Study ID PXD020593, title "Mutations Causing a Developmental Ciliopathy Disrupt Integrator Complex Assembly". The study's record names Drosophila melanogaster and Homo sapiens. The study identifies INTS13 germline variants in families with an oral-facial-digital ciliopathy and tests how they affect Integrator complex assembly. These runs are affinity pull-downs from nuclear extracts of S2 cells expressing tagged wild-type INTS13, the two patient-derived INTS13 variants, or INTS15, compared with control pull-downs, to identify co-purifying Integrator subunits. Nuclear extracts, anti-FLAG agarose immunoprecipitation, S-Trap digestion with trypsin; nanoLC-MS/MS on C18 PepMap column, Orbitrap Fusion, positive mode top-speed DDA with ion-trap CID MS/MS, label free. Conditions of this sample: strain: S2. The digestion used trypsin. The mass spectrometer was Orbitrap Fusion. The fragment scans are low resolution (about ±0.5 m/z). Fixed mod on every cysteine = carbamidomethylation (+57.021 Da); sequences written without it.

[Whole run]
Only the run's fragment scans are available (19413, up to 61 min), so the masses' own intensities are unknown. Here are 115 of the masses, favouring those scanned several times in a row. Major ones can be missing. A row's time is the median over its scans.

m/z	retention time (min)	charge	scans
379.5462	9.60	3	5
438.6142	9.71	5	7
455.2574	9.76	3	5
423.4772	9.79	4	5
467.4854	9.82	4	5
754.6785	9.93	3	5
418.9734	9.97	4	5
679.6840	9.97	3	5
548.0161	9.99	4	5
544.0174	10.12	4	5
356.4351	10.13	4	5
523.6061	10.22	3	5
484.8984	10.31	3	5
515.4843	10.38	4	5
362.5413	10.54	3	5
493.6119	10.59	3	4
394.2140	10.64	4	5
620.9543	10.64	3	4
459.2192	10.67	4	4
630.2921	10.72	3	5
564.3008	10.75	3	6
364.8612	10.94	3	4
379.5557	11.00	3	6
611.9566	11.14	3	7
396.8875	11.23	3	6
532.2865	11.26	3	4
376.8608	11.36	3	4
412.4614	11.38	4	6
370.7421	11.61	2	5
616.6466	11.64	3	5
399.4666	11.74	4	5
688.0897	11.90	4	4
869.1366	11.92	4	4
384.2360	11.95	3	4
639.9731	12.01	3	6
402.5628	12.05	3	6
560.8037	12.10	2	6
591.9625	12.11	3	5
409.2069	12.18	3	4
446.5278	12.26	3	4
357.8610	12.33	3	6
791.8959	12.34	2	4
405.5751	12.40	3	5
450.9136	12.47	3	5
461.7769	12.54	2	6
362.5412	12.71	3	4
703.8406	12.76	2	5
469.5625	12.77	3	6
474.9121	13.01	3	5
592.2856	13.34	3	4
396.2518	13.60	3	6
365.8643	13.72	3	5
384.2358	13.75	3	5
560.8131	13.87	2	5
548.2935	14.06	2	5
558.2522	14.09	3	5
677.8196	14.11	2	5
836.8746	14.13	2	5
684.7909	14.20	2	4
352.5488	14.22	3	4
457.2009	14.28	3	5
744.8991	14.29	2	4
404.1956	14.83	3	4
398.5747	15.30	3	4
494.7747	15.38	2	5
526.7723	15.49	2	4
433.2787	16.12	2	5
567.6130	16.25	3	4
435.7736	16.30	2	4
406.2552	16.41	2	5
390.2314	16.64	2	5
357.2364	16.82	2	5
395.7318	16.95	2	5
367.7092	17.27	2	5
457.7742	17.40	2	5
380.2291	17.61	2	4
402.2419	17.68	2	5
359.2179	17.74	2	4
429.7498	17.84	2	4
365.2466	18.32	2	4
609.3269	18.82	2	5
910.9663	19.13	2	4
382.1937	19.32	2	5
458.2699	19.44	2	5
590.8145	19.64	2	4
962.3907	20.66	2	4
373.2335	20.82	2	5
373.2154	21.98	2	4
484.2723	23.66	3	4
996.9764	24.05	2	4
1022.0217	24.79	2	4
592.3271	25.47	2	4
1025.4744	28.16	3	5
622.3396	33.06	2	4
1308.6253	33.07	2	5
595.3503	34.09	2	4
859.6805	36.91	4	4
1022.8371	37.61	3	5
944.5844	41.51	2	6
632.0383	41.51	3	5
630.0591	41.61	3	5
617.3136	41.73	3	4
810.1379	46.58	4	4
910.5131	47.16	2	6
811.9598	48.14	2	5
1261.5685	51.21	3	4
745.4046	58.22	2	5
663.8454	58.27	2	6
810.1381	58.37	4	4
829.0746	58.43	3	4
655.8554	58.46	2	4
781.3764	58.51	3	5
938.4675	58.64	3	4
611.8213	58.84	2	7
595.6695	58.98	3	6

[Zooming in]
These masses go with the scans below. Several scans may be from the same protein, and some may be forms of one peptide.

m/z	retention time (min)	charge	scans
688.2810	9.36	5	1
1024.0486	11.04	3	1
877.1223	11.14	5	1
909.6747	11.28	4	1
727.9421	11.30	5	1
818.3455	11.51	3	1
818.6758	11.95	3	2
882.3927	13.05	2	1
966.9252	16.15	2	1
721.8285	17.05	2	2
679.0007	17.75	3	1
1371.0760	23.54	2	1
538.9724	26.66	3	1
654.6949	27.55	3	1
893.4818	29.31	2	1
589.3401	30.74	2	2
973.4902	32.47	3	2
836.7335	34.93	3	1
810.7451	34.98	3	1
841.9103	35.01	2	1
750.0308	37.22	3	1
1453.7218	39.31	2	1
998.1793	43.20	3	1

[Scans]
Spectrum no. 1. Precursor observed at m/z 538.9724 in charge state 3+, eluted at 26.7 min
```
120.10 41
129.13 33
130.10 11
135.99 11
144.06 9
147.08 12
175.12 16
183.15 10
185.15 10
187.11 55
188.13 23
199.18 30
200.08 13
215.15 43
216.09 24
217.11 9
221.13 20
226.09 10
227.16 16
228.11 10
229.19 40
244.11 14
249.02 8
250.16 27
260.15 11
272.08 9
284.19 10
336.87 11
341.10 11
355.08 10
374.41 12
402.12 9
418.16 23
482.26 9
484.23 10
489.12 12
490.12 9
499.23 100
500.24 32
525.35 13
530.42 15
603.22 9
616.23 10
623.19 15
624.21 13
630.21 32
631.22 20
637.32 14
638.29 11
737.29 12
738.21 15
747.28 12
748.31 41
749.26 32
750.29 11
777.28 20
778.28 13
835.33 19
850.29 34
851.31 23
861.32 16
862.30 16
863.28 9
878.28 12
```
Likeliest peptide: LKLPGEVTFMPLNR [0.99]
From: Structural maintenance of chromosomes protein (SMC3, Q24098)
Assigned peaks: 120.10 is immonium F; 175.12 is y1; 272.08 is y2-17; 355.08 is b3; 402.12 is y3; 489.12 is y8^2+; 499.23 is y4; 500.24 is y4 isotope; 630.21 is y5; 737.29 is b7; 777.28 is y6; 778.28 is y6 isotope; 878.28 is y7

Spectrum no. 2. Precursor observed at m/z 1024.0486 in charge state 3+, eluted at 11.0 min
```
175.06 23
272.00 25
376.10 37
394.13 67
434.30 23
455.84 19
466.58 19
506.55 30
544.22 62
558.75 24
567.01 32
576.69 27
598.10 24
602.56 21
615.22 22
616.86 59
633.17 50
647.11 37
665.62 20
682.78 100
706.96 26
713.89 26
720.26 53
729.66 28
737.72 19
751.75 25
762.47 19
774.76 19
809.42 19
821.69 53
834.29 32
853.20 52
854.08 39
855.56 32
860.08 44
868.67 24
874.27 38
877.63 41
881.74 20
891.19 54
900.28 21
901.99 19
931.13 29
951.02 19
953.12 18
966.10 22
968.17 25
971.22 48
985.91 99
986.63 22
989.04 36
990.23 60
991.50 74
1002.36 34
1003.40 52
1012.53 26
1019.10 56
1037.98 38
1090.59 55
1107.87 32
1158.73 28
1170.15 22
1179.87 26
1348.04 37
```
Likeliest peptide: KHQPSDS[Phospho]ENEDDQDEDDDGNSSIEER [0.35]; or KHQPS[Phospho]DSENEDDQDEDDDGNSSIEER [0.35]
The doubt is over which residue is modified.
From: Chromosomal protein D1 (D1, P22058), if the peptide is right
Assigned peaks (top candidate): 175.06 is y1; 394.13 is b3; 615.22 is y5-18; 616.86 is b10^2+; 633.17 is y5; 682.78 is b12-98^2+; 720.26 is y6; 751.75 is b20-98^3+; 834.29 is y7; 853.20 is b14^2+; 860.08 is b7; 868.67 is b15-98^2+; 891.19 is y8; 966.10 is b25^3+ or b16-18^2+; 971.22 is b8-18; 989.04 is b8; 991.50 is parent-98^3+; 1090.59 is b18^2+; 1170.15 is b21-98^2+

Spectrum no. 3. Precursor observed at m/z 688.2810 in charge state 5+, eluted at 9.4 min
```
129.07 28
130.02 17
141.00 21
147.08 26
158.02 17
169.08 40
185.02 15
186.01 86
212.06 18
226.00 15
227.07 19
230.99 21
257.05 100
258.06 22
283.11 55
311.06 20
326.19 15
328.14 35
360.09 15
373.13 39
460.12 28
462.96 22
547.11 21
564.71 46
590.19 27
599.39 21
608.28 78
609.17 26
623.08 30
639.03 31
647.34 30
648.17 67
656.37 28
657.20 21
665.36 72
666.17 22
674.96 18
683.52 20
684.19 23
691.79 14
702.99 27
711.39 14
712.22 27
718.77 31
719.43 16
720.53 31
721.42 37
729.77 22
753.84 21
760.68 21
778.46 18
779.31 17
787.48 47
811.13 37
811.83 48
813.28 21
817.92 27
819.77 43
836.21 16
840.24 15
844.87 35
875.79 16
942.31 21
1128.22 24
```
Likeliest peptide: ANAAPVEKHEDNDDDQDDENSGEEEHSSPEK [0.99]
From: Chromosomal protein D1 (D1, P22058)
Assigned peaks: 129.07 is y1-18 or b3^2+; 147.08 is y1; 158.02 is a2; 186.01 is b2; 257.05 is b3; 311.06 is b4-17; 328.14 is b4; 373.13 is y3; 460.12 is y4; 547.11 is y5; 564.71 is y10^2+; 608.28 is y11^2+; 639.03 is b12^2+; 665.36 is y12^2+; 684.19 is y6; 721.42 is y19^3+; 729.77 is y13^2+; 753.84 is b14^2+; 787.48 is y14^2+; 811.83 is b15^2+; 813.28 is y7; 844.87 is y15^2+; 875.79 is b16^2+ or b24^3+; 942.31 is y8

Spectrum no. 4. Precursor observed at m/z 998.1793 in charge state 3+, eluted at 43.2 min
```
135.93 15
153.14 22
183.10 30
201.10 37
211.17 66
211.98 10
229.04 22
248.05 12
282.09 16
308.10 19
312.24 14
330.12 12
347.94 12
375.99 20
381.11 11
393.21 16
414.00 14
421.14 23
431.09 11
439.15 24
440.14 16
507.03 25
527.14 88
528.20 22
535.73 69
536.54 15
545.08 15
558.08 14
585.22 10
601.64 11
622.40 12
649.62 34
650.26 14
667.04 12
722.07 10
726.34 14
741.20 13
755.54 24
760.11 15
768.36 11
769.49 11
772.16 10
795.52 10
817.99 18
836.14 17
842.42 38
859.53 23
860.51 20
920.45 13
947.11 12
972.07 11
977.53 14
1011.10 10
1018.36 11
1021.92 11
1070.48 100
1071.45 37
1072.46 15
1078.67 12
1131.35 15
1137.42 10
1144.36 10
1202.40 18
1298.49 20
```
Likeliest peptide: SCQMPTMPMPLPLPLPMPMTTIPAIVK [0.90]
From: Protein suppressor 2 of zeste (Su(z)2, P25172)
Assigned peaks: 229.04 is y2-17; 248.05 is b2; 347.94 is a3; 375.99 is b3; 507.03 is b4; 527.14 is y5; 528.20 is y5 isotope; 535.73 is y10^2+; 649.62 is y12^2+; 836.14 is b7; 842.42 is y8; 1070.48 is y10; 1071.45 is y10 isotope; 1144.36 is y21^2+ or b10-17; 1298.49 is y12

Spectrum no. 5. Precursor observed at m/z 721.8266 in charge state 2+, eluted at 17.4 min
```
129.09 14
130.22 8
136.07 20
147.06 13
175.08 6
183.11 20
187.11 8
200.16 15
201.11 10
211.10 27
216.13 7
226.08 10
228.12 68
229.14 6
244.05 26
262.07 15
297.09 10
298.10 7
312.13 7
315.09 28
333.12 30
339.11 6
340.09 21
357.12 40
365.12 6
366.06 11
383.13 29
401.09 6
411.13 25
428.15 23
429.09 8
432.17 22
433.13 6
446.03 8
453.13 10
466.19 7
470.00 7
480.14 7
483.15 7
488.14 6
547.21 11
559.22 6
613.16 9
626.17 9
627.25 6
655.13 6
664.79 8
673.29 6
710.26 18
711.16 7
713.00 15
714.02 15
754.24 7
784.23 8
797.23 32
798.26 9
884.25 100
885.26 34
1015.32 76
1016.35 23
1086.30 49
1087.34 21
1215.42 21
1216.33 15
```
Likeliest peptide: LNEAMSSYDVADK [0.99]
From: Ctr9, isoform A (Ctr9, Q7K0X3)
Assigned peaks: 129.09 is y1-18; 136.07 is immonium Y; 147.06 is y1; 200.16 is a2; 211.10 is b2-17; 228.12 is b2; 244.05 is y2-18; 262.07 is y2; 315.09 is y3-18; 333.12 is y3; 339.11 is b3-18; 340.09 is b3-17; 357.12 is b3; 411.13 is b4-17; 428.15 is b4; 429.09 is b4 isotope; 432.17 is y4; 433.13 is y4 isotope; 547.21 is y5; 559.22 is b5; 710.26 is y6; 711.16 is y6 isotope; 713.00 is parent-18^2+; 797.23 is y7; 798.26 is y7 isotope; 884.25 is y8; 885.26 is y8 isotope; 1015.32 is y9; 1016.35 is y9 isotope; 1086.30 is y10; 1087.34 is y10 isotope; 1215.42 is y11; 1216.33 is y11 isotope

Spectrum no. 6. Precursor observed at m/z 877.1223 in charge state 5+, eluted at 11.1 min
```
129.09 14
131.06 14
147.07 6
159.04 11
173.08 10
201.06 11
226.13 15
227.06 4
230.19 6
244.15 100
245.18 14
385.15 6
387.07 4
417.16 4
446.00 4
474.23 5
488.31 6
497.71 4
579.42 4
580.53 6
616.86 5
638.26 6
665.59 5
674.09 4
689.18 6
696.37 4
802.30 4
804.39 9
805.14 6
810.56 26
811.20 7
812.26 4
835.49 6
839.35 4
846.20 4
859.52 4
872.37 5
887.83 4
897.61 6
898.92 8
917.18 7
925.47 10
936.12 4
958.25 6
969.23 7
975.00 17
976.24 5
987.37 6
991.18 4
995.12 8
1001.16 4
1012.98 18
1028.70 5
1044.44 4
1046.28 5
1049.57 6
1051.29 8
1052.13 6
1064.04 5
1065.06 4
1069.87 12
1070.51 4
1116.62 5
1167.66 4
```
Likeliest peptide: SANNEDKSEAEGNDDDDDDDDEHGDGDDDDDKDLNESDPK [0.99]
From: Ciz1 zinc finger protein, isoform A (Ciz1, Q9VT61)
Assigned peaks: 129.09 is y1-18; 131.06 is a2; 147.07 is y1; 159.04 is b2; 226.13 is y2-18; 244.15 is y2; 387.07 is b4; 616.86 is b12^2+; 638.26 is y11^2+; 689.18 is y6; 802.30 is y7; 925.47 is y17^2+; 1012.98 is y27^3+; 1069.87 is y29^3+

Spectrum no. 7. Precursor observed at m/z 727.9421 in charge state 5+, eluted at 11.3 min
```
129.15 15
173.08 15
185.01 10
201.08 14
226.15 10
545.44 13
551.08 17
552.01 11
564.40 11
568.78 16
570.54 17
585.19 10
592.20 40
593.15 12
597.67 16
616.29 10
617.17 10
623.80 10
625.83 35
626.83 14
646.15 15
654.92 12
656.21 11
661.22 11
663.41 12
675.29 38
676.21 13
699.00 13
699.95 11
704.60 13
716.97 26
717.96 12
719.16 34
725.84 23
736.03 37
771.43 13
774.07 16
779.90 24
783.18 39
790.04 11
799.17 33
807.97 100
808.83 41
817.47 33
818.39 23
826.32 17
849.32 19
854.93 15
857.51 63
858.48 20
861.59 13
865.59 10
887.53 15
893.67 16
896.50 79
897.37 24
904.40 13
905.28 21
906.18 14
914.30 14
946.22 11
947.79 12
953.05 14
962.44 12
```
Likeliest peptide: SRGPSPNTHTTGGVTNSASLVGSGNNSGHSGNANANEK [0.90]
From: REST corepressor (CoRest, Q59E36)
Assigned peaks: 129.15 is y1-18; 226.15 is b2-18; 568.78 is b11^2+; 625.83 is b13^2+; 646.15 is y6; 675.29 is b14^2+; 725.84 is b15^2+; 783.18 is b16^2+; 807.97 is y17^2+; 817.47 is y8; 857.51 is y18^2+; 896.50 is b19-18^2+; 904.40 is y9; 914.30 is y19^2+

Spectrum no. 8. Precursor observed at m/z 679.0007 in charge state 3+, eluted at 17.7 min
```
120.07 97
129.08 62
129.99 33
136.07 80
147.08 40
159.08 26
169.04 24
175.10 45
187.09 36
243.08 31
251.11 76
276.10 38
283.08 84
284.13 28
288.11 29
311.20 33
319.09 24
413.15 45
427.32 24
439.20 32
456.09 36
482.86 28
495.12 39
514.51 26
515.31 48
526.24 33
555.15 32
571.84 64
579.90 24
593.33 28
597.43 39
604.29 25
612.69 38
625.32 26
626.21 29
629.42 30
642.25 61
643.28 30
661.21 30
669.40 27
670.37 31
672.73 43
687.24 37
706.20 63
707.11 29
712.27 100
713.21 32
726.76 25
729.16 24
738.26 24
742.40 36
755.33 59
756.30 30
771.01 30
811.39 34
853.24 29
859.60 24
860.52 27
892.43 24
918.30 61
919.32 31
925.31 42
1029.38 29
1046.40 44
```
Likeliest peptide: LHEDPNFEQNVSVLHEK [0.99]
From: Nuclear pore complex protein Nup107 (Nup107, Q9V466)
Assigned peaks: 120.07 is immonium F; 129.08 is y1-18; 147.08 is y1; 251.11 is b2; 276.10 is y2; 413.15 is y3; 427.32 is b7^2+; 482.86 is b8-18^2+; 495.12 is b4; 514.51 is y13^3+; 526.24 is y4; 612.69 is b10^2+; 625.32 is y5; 706.20 is b6; 707.11 is b6 isotope; 712.27 is y6; 713.21 is y6 isotope; 755.33 is b13^2+; 771.01 is y13^2+; 811.39 is y7; 853.24 is b7; 925.31 is y8

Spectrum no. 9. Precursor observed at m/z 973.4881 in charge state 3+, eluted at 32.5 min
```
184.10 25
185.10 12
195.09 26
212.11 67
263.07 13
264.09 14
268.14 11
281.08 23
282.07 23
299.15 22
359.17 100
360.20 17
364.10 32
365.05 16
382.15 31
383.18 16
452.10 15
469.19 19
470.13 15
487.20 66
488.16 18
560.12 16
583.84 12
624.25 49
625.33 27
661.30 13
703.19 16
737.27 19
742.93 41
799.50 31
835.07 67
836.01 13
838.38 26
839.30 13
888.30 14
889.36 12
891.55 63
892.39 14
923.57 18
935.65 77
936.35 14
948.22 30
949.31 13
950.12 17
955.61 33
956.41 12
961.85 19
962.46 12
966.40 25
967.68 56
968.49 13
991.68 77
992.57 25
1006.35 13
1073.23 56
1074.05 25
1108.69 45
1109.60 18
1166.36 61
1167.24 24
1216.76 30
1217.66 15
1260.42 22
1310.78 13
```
Likeliest peptide: NPSTSTDAYSLIALGNFSLQTLHQPSR [0.90]
From: Ctr9, isoform A (Ctr9, Q7K0X3)
Assigned peaks: 184.10 is a2; 195.09 is b2-17; 212.11 is b2; 281.08 is b3-18; 299.15 is b3; 359.17 is y3; 360.20 is y3 isotope; 382.15 is b4-18; 469.19 is b5-18 or y4-18; 487.20 is y4 or b5; 583.84 is y10^2+; 624.25 is y5; 661.30 is b13^2+; 703.19 is b7; 737.27 is y6; 742.93 is y13^2+; 799.50 is y14^2+; 835.07 is y15^2+; 838.38 is y7; 839.30 is y7 isotope; 891.55 is y16^2+; 935.65 is y26^3+; 948.22 is y17^2+; 966.40 is y8; 967.68 is parent-18^3+; 991.68 is y18^2+; 1006.35 is b10-18; 1073.23 is y19^2+; 1108.69 is y20^2+; 1166.36 is y21^2+; 1216.76 is y22^2+ or b23^2+; 1260.42 is y23^2+; 1310.78 is y24^2+

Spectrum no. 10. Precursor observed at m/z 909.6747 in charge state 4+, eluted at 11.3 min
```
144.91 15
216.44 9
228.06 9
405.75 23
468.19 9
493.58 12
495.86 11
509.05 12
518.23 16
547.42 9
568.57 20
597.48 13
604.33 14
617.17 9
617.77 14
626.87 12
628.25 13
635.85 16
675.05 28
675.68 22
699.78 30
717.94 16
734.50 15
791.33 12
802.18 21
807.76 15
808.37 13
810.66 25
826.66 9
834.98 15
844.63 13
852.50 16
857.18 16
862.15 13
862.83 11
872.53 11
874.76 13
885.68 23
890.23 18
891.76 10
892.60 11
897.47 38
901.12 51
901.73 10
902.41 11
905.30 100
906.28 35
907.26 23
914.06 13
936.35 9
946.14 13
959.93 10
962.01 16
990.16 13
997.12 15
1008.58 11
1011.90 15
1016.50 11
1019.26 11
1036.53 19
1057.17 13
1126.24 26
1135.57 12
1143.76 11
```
Likeliest peptide: SRGPSPNTHTTGGVTNSASLVGSGNNSGHSGNANANEK [0.90]
From: REST corepressor (CoRest, Q59E36)
Assigned peaks: 468.19 is b5-17 or b9^2+; 518.23 is b10^2+; 597.48 is b12^2+; 826.66 is b17^2+; 914.06 is y19^2+; 962.01 is b20^2+; 1011.90 is b21^2+; 1036.53 is y22^2+

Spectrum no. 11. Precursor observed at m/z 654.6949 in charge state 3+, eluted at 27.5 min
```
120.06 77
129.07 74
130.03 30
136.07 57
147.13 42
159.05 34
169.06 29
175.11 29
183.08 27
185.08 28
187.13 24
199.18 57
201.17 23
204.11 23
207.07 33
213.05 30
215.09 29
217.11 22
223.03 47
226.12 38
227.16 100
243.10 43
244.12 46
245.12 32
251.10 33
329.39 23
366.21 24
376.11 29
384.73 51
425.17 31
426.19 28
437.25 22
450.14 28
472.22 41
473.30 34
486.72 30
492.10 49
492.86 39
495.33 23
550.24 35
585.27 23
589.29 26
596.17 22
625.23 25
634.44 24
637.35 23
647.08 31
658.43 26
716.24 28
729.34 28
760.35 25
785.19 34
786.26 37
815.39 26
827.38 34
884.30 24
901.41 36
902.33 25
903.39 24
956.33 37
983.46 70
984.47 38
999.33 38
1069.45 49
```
Likeliest peptide: VHSILPLETATAAWPVEK [0.99]
From: Nucleolar protein 6 (Mat89Ba, Q8IH00)
Assigned peaks: 129.07 is y1-18; 147.13 is y1; 159.05 is immonium W; 437.25 is b4; 472.22 is y4; 486.72 is y9^2+ or b9-18^2+; 550.24 is b5; 658.43 is y5 or y12^2+; 729.34 is y6; 760.35 is b7; 901.41 is y8; 902.33 is y8 isotope

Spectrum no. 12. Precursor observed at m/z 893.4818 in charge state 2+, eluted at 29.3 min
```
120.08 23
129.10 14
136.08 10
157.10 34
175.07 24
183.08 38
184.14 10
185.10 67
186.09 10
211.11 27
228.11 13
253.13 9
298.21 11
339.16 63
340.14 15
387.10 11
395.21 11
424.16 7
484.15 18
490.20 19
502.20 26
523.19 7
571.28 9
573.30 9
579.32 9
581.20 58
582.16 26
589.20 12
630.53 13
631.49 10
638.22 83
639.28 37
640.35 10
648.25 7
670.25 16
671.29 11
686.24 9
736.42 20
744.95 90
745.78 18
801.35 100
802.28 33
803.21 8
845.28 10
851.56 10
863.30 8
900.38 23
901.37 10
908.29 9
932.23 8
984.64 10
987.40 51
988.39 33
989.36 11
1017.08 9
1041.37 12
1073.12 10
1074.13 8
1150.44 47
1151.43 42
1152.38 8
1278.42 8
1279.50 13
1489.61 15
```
Likeliest peptide: ALLPLQYSVYGPPPDR [0.99]
From: Uncharacterized protein CG1677 (CG1677, Q0E5N4)
Assigned peaks: 136.08 is immonium Y; 157.10 is a2; 175.07 is y1; 185.10 is b2; 298.21 is b3; 387.10 is y3; 395.21 is b4; 484.15 is y4; 490.20 is b5-18; 581.20 is y5; 582.16 is y5 isotope; 638.22 is y6; 639.28 is y6 isotope; 744.95 is y13^2+; 801.35 is y7; 802.28 is y7 isotope; 900.38 is y8; 901.37 is y8 isotope; 987.40 is y9; 988.39 is y9 isotope; 1150.44 is y10; 1151.43 is y10 isotope; 1278.42 is y11

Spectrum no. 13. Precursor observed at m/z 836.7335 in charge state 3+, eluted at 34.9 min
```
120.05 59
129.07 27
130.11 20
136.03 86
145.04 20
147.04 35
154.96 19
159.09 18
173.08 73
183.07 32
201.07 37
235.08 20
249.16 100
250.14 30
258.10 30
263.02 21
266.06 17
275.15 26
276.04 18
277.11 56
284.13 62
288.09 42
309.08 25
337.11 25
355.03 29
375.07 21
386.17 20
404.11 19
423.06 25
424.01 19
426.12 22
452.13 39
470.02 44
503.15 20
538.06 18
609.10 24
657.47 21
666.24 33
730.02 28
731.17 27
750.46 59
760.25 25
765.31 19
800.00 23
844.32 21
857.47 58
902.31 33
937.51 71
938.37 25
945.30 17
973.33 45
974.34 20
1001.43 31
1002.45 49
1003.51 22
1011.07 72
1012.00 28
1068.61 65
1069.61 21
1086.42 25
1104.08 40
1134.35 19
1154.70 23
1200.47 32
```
Likeliest peptide: EATADFCDVWLNIAHVYVEQK [0.99]
From: Ctr9, isoform A (Ctr9, Q7K0X3)
Assigned peaks: 120.05 is immonium F; 136.03 is immonium Y; 147.04 is y1; 159.09 is immonium W; 173.08 is a2; 201.07 is b2; 258.10 is y2-17; 275.15 is y2; 355.03 is b4-18; 386.17 is y3-18; 404.11 is y3; 503.15 is y4; 657.47 is y11^2+; 666.24 is y5; 750.46 is y12^2+; 765.31 is y6; 800.00 is y13^2+; 857.47 is y14^2+; 902.31 is y7; 937.51 is y15^2+; 973.33 is y8; 974.34 is y8 isotope; 1011.07 is y16^2+; 1068.61 is y17^2+; 1086.42 is y9; 1104.08 is y18^2+; 1154.70 is y19^2+; 1200.47 is y10

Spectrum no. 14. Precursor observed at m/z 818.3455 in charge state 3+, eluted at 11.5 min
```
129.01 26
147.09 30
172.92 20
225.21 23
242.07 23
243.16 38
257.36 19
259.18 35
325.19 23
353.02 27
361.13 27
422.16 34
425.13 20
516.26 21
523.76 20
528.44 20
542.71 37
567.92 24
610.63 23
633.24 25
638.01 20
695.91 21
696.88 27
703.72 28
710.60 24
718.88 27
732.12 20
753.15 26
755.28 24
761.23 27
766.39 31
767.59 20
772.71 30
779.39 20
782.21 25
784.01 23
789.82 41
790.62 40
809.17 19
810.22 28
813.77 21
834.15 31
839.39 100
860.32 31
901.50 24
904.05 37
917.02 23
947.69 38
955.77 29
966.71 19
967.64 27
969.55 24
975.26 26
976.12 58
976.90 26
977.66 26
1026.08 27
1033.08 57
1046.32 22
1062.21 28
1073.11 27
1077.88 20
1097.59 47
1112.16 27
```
Likeliest peptide: DGSENGSEVGSNEESDNDDKIQK [0.99]
From: REST corepressor (CoRest, Q59E36)
Assigned peaks: 129.01 is y1-18; 147.09 is y1; 172.92 is b2; 242.07 is b3-18; 516.26 is y4; 732.12 is y20^3+; 761.23 is y13^2+ or y21^3+; 789.82 is y14^2+; 839.39 is y15^2+; 860.32 is y7; 904.05 is y16^2+; 947.69 is y17^2+; 969.55 is b19^2+; 975.26 is y8; 976.12 is y18^2+; 1033.08 is y19^2+; 1062.21 is y9; 1097.59 is y20^2+

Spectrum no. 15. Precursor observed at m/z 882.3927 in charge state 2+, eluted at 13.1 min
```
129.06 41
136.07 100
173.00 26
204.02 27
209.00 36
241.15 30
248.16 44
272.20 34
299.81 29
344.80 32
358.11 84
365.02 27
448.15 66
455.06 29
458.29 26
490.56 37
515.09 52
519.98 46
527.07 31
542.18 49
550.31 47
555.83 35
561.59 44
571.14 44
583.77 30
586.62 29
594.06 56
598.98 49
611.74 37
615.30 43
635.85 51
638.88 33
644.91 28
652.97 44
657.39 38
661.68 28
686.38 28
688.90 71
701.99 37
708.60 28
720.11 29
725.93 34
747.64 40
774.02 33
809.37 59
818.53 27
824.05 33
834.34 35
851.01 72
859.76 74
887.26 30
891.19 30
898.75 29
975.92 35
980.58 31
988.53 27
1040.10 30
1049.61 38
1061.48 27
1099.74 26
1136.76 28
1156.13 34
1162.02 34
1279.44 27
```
Likeliest peptide: EPSPMESTANETNQTK [0.90]
From: Uncharacterized protein CG1677 (CG1677, Q0E5N4)
Assigned peaks: 248.16 is y2; 490.56 is y4; 542.18 is b5; 725.93 is y13^2+; 834.34 is y7; 988.53 is y9-18

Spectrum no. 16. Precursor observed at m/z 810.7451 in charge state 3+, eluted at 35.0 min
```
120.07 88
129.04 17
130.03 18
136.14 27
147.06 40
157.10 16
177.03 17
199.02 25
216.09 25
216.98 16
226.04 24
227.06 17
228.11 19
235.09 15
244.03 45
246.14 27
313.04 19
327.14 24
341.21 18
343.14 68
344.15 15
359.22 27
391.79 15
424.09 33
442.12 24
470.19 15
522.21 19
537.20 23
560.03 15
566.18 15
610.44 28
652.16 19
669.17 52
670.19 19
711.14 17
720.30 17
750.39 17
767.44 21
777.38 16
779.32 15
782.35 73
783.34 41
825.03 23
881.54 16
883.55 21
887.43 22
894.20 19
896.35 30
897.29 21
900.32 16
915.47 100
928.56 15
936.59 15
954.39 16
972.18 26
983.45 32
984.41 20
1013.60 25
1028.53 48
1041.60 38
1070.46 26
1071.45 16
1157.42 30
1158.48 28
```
Likeliest peptide: NEVVNLLESAGFSSSNPYYIVK [0.99]
From: Structural maintenance of chromosomes protein (SMC3, Q24098)
Assigned peaks: 120.07 is immonium F; 129.04 is y1-18; 130.03 is y1-17; 136.14 is immonium Y; 147.06 is y1; 216.09 is a2; 226.04 is b2-18; 228.11 is y2-18; 244.03 is b2; 246.14 is y2; 341.21 is y3-18; 343.14 is b3 or y5^2+; 359.22 is y3; 391.79 is y6^2+ or b7^2+; 424.09 is b4-18; 442.12 is b4; 522.21 is y4; 669.17 is b6; 670.19 is b6 isotope; 782.35 is y6 or b7; 825.03 is y15^2+ or b16^2+; 881.54 is y16^2+; 896.35 is y7; 897.29 is y7 isotope; 983.45 is y8; 984.41 is y8 isotope; 1070.46 is y9; 1071.45 is y9 isotope; 1157.42 is y10

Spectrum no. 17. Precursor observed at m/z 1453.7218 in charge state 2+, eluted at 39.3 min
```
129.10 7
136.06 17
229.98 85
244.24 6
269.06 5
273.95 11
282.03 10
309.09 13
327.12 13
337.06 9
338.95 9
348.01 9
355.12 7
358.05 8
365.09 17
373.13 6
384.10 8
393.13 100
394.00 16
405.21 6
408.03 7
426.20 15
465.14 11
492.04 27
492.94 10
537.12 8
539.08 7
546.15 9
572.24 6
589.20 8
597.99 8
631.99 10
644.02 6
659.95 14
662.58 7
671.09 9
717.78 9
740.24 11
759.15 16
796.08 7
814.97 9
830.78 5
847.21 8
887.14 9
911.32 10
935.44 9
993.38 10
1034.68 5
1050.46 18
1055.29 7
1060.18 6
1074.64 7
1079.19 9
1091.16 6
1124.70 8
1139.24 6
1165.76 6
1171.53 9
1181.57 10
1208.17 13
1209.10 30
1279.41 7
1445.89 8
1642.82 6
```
Likeliest peptide: DNYVPAVSALEQDIIEVDADTKEMLK [0.90]
From: Small ribosomal subunit protein eS17 (RpS17, P17704)
Assigned peaks: 129.10 is y1-18; 136.06 is immonium Y; 229.98 is b2; 365.09 is a3; 373.13 is y3-18; 393.13 is b3; 394.00 is b3 isotope; 492.04 is b4; 492.94 is b4 isotope; 572.24 is b5-17; 589.20 is b5; 631.99 is a6; 659.95 is b6; 759.15 is b7; 847.21 is y7-17; 935.44 is y8; 1050.46 is y9; 1074.64 is y19^2+; 1208.17 is y22^2+

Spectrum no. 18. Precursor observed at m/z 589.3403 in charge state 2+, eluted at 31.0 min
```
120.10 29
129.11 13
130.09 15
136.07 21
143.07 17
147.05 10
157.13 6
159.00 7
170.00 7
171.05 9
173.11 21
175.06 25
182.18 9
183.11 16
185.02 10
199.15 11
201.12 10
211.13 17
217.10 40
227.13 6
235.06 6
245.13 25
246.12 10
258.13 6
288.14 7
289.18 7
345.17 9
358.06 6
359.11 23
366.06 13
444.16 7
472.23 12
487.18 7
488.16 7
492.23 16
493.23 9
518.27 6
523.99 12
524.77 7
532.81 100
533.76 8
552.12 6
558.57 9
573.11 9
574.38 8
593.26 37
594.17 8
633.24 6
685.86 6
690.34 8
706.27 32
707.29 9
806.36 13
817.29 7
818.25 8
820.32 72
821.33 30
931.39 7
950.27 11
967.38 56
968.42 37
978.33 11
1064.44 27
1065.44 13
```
Likeliest peptide: IPFNLTFGLR [0.99]
From: Nuclear migration protein nudC (nudC, Q9VVA6)
Assigned peaks: 120.10 is immonium F; 157.13 is y1-18; 175.06 is y1; 183.11 is a2; 211.13 is b2; 288.14 is y2; 345.17 is y3; 358.06 is b3; 444.16 is a4; 472.23 is b4; 492.23 is y4; 532.81 is y9^2+; 593.26 is y5; 594.17 is y5 isotope; 706.27 is y6; 707.29 is y6 isotope; 820.32 is y7; 821.33 is y7 isotope; 967.38 is y8; 968.42 is y8 isotope; 1064.44 is y9; 1065.44 is y9 isotope

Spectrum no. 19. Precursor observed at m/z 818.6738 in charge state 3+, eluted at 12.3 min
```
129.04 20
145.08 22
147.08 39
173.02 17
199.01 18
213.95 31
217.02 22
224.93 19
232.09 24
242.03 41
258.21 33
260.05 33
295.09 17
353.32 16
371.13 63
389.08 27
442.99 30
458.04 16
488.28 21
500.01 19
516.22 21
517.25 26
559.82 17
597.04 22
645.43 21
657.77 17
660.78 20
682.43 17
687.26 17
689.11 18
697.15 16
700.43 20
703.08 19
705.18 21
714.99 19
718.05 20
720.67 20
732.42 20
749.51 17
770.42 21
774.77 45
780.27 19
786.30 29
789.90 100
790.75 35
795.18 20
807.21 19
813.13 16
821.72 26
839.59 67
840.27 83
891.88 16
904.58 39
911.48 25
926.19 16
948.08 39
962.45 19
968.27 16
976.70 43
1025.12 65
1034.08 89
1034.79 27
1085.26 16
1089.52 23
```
Against scan 14, this peptide measures about 0.98 Da heavier. Shared peaks include scan 14's b2, y1, y4 and y17^2+.
Likeliest peptide: DGSENGSEVGSN[Deamidated]EESDNDDKIQK [0.60]; or DGSEN[Deamidated]GSEVGSNEESDNDDKIQK [0.30]
The doubt is over which residue is modified.
From: REST corepressor (CoRest, Q59E36)
Assigned peaks (top candidate): 129.04 is y1-18; 145.08 is a2; 147.08 is y1; 173.02 is b2; 232.09 is a3; 242.03 is b3-18; 260.05 is b3; 371.13 is b4-18 or y3-17; 389.08 is b4; 488.28 is y8^2+; 516.22 is y4; 660.78 is y11^2+; 697.15 is b14^2+; 840.27 is y15^2+; 904.58 is y16^2+; 948.08 is y17^2+; 976.70 is y18^2+; 1034.08 is b20^2+

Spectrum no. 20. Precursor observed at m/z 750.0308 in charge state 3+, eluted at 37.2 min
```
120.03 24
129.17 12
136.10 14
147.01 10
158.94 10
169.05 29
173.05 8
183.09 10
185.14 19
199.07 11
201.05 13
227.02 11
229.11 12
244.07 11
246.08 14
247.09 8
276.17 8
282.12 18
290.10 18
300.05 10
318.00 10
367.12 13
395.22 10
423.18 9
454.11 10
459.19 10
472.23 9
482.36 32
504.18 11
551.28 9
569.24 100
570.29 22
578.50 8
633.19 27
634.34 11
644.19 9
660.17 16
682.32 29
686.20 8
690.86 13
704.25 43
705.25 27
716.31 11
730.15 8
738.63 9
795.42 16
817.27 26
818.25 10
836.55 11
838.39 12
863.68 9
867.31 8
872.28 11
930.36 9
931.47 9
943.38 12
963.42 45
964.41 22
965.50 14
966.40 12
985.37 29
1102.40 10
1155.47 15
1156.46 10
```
Likeliest peptide: MWEEVDKDLGDLLAEVETR [0.99]
From: Ciz1 zinc finger protein, isoform A (Ciz1, Q9VT61)
Assigned peaks: 158.94 is immonium W; 276.17 is y2; 290.10 is a2; 300.05 is b2-18; 318.00 is b2; 504.18 is y4; 633.19 is y5; 634.34 is y5 isotope; 660.17 is b11^2+; 686.20 is y6-18; 704.25 is y6; 716.31 is b12^2+; 730.15 is y13^2+; 817.27 is y7; 818.25 is y7 isotope; 930.36 is y8; 1102.40 is y10

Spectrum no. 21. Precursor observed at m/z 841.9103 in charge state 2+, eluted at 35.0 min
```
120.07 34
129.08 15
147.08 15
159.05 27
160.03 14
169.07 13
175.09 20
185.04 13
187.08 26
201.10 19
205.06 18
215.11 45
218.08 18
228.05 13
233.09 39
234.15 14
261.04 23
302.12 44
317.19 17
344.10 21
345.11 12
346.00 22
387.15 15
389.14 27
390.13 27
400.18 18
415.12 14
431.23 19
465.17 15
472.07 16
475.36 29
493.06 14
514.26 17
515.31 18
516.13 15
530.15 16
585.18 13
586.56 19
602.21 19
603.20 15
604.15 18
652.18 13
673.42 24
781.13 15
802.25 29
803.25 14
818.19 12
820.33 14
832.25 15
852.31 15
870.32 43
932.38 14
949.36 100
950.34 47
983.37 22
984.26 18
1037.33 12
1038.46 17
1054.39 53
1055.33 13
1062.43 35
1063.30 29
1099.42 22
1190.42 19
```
Likeliest peptide: MTMEQIFEELNVAK [0.99]
From: Nuclear pore complex protein Nup107 (Nup107, Q9V466)
Assigned peaks: 120.07 is immonium F; 129.08 is y1-18; 147.08 is y1; 201.10 is y2-17; 205.06 is a2; 215.11 is b2-18; 218.08 is y2; 233.09 is b2; 317.19 is y3; 346.00 is b3-18; 431.23 is y4; 465.17 is a4; 475.36 is y8^2+; 493.06 is b4; 604.15 is b5-17; 673.42 is y6; 802.25 is y7; 803.25 is y7 isotope; 932.38 is y8-17; 949.36 is y8; 950.34 is y8 isotope; 1062.43 is y9; 1063.30 is y9 isotope; 1190.42 is y10

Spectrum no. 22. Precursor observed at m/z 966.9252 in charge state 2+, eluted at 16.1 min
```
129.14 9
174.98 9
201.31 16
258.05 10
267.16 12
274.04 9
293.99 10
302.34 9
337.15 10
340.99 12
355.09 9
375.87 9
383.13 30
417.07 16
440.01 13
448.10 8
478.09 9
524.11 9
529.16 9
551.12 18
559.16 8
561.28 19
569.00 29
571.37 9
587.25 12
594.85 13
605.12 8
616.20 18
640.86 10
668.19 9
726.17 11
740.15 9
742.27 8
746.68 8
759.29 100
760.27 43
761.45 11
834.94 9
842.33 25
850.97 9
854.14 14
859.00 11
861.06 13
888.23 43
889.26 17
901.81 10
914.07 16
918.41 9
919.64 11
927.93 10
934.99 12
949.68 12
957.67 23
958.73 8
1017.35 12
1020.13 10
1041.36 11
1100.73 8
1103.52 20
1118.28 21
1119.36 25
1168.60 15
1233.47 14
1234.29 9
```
Likeliest peptide: EVGDGELDTEEPTGSGGQR [0.99]
From: LD25668p (east-RB, D0Z755)
Assigned peaks: 174.98 is y1; 258.05 is a3; 383.13 is b4-18; 417.07 is y4; 440.01 is b5-18; 559.16 is a6; 561.28 is y6; 569.00 is b6-18; 587.25 is b6; 742.27 is y8-17; 759.29 is y8; 760.27 is y8 isotope; 888.23 is y9; 889.26 is y9 isotope; 1017.35 is y10; 1118.28 is y11; 1233.47 is y12; 1234.29 is y12 isotope

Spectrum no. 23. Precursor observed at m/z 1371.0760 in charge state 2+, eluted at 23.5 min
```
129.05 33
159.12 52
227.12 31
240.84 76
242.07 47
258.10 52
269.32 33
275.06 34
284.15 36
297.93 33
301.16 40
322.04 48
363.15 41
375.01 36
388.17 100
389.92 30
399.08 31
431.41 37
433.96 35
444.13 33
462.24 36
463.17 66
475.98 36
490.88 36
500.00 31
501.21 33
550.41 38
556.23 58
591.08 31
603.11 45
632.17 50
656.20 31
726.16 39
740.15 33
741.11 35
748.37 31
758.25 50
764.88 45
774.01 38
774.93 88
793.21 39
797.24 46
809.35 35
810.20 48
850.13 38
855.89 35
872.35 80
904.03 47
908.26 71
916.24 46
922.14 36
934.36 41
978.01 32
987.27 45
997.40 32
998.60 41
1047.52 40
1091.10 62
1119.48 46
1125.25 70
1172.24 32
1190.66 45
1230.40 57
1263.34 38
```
Likeliest peptide: GYTSADNTWEPEENCDCPNLIQK [0.90]
From: Heterochromatin protein 1c (HP1c, Q9VCU6)
Assigned peaks: 129.05 is y1-18; 159.12 is immonium W; 275.06 is y2; 322.04 is b3; 388.17 is y3; 501.21 is y4; 793.21 is b8-17; 810.20 is b8; 872.35 is y7; 987.27 is y8; 1125.25 is b10

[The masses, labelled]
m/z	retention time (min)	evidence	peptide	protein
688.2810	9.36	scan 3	ANAAPVEKHEDNDDDQDDENSGEEEHSSPEK	D1
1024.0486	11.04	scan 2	KHQPSDS[Phospho]ENEDDQDEDDDGNSSIEER (only a guess)	D1, if the peptide is right
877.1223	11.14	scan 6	SANNEDKSEAEGNDDDDDDDDEHGDGDDDDDKDLNESDPK	Ciz1
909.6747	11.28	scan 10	SRGPSPNTHTTGGVTNSASLVGSGNNSGHSGNANANEK	CoRest
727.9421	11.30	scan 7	SRGPSPNTHTTGGVTNSASLVGSGNNSGHSGNANANEK	CoRest
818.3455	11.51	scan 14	DGSENGSEVGSNEESDNDDKIQK	CoRest
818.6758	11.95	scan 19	DGSENGSEVGSN[Deamidated]EESDNDDKIQK (site uncertain)	CoRest
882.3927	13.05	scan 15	EPSPMESTANETNQTK	Uncharacterized protein CG1677 (Q0E5N4)
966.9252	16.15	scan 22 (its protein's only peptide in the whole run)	EVGDGELDTEEPTGSGGQR	east-RB (rests on one peptide)
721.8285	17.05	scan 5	LNEAMSSYDVADK	Ctr9
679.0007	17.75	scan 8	LHEDPNFEQNVSVLHEK	Nup107
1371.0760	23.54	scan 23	GYTSADNTWEPEENCDCPNLIQK	HP1c
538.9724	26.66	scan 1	LKLPGEVTFMPLNR	SMC3
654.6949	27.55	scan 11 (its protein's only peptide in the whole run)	VHSILPLETATAAWPVEK	Mat89Ba (rests on one peptide)
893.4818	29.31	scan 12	ALLPLQYSVYGPPPDR	Uncharacterized protein CG1677 (Q0E5N4)
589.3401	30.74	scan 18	IPFNLTFGLR	nudC
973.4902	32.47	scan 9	NPSTSTDAYSLIALGNFSLQTLHQPSR	Ctr9
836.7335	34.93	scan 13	EATADFCDVWLNIAHVYVEQK	Ctr9
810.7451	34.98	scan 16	NEVVNLLESAGFSSSNPYYIVK	SMC3
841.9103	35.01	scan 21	MTMEQIFEELNVAK	Nup107
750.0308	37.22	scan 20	MWEEVDKDLGDLLAEVETR	Ciz1
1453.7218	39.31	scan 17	DNYVPAVSALEQDIIEVDADTKEMLK	RpS17
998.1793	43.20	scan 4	SCQMPTMPMPLPLPLPMPMTTIPAIVK	Su(z)2

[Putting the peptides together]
- Scans 1 and 16: 2 peptides of Structural maintenance of chromosomes protein (SMC3, Q24098). These scans cover residues 150-171 and 611-624 of its 1231 residues.
- Scans 5, 9 and 13: 3 peptides of Ctr9, isoform A (Ctr9, Q7K0X3). These scans cover residues 506-518, 594-620 and 675-695 of its 1150 residues.
- Scans 6 and 20: 2 peptides of Ciz1 zinc finger protein, isoform A (Ciz1, Q9VT61). These scans cover residues 334-373 and 774-792 of its 919 residues.
- Scans 7, 10, 14 and 19: 2 peptides of REST corepressor (CoRest, Q59E36). These scans cover residues 18-55 and 245-267 of its 590 residues.
- Scans 8 and 21: 2 peptides of Nuclear pore complex protein Nup107 (Nup107, Q9V466). These scans cover residues 295-311 and 402-415 of its 845 residues.
- Scans 12 and 15: 2 peptides of Uncharacterized protein CG1677 (CG1677, Q0E5N4). These scans cover residues 300-315 and 630-645 of its 1000 residues.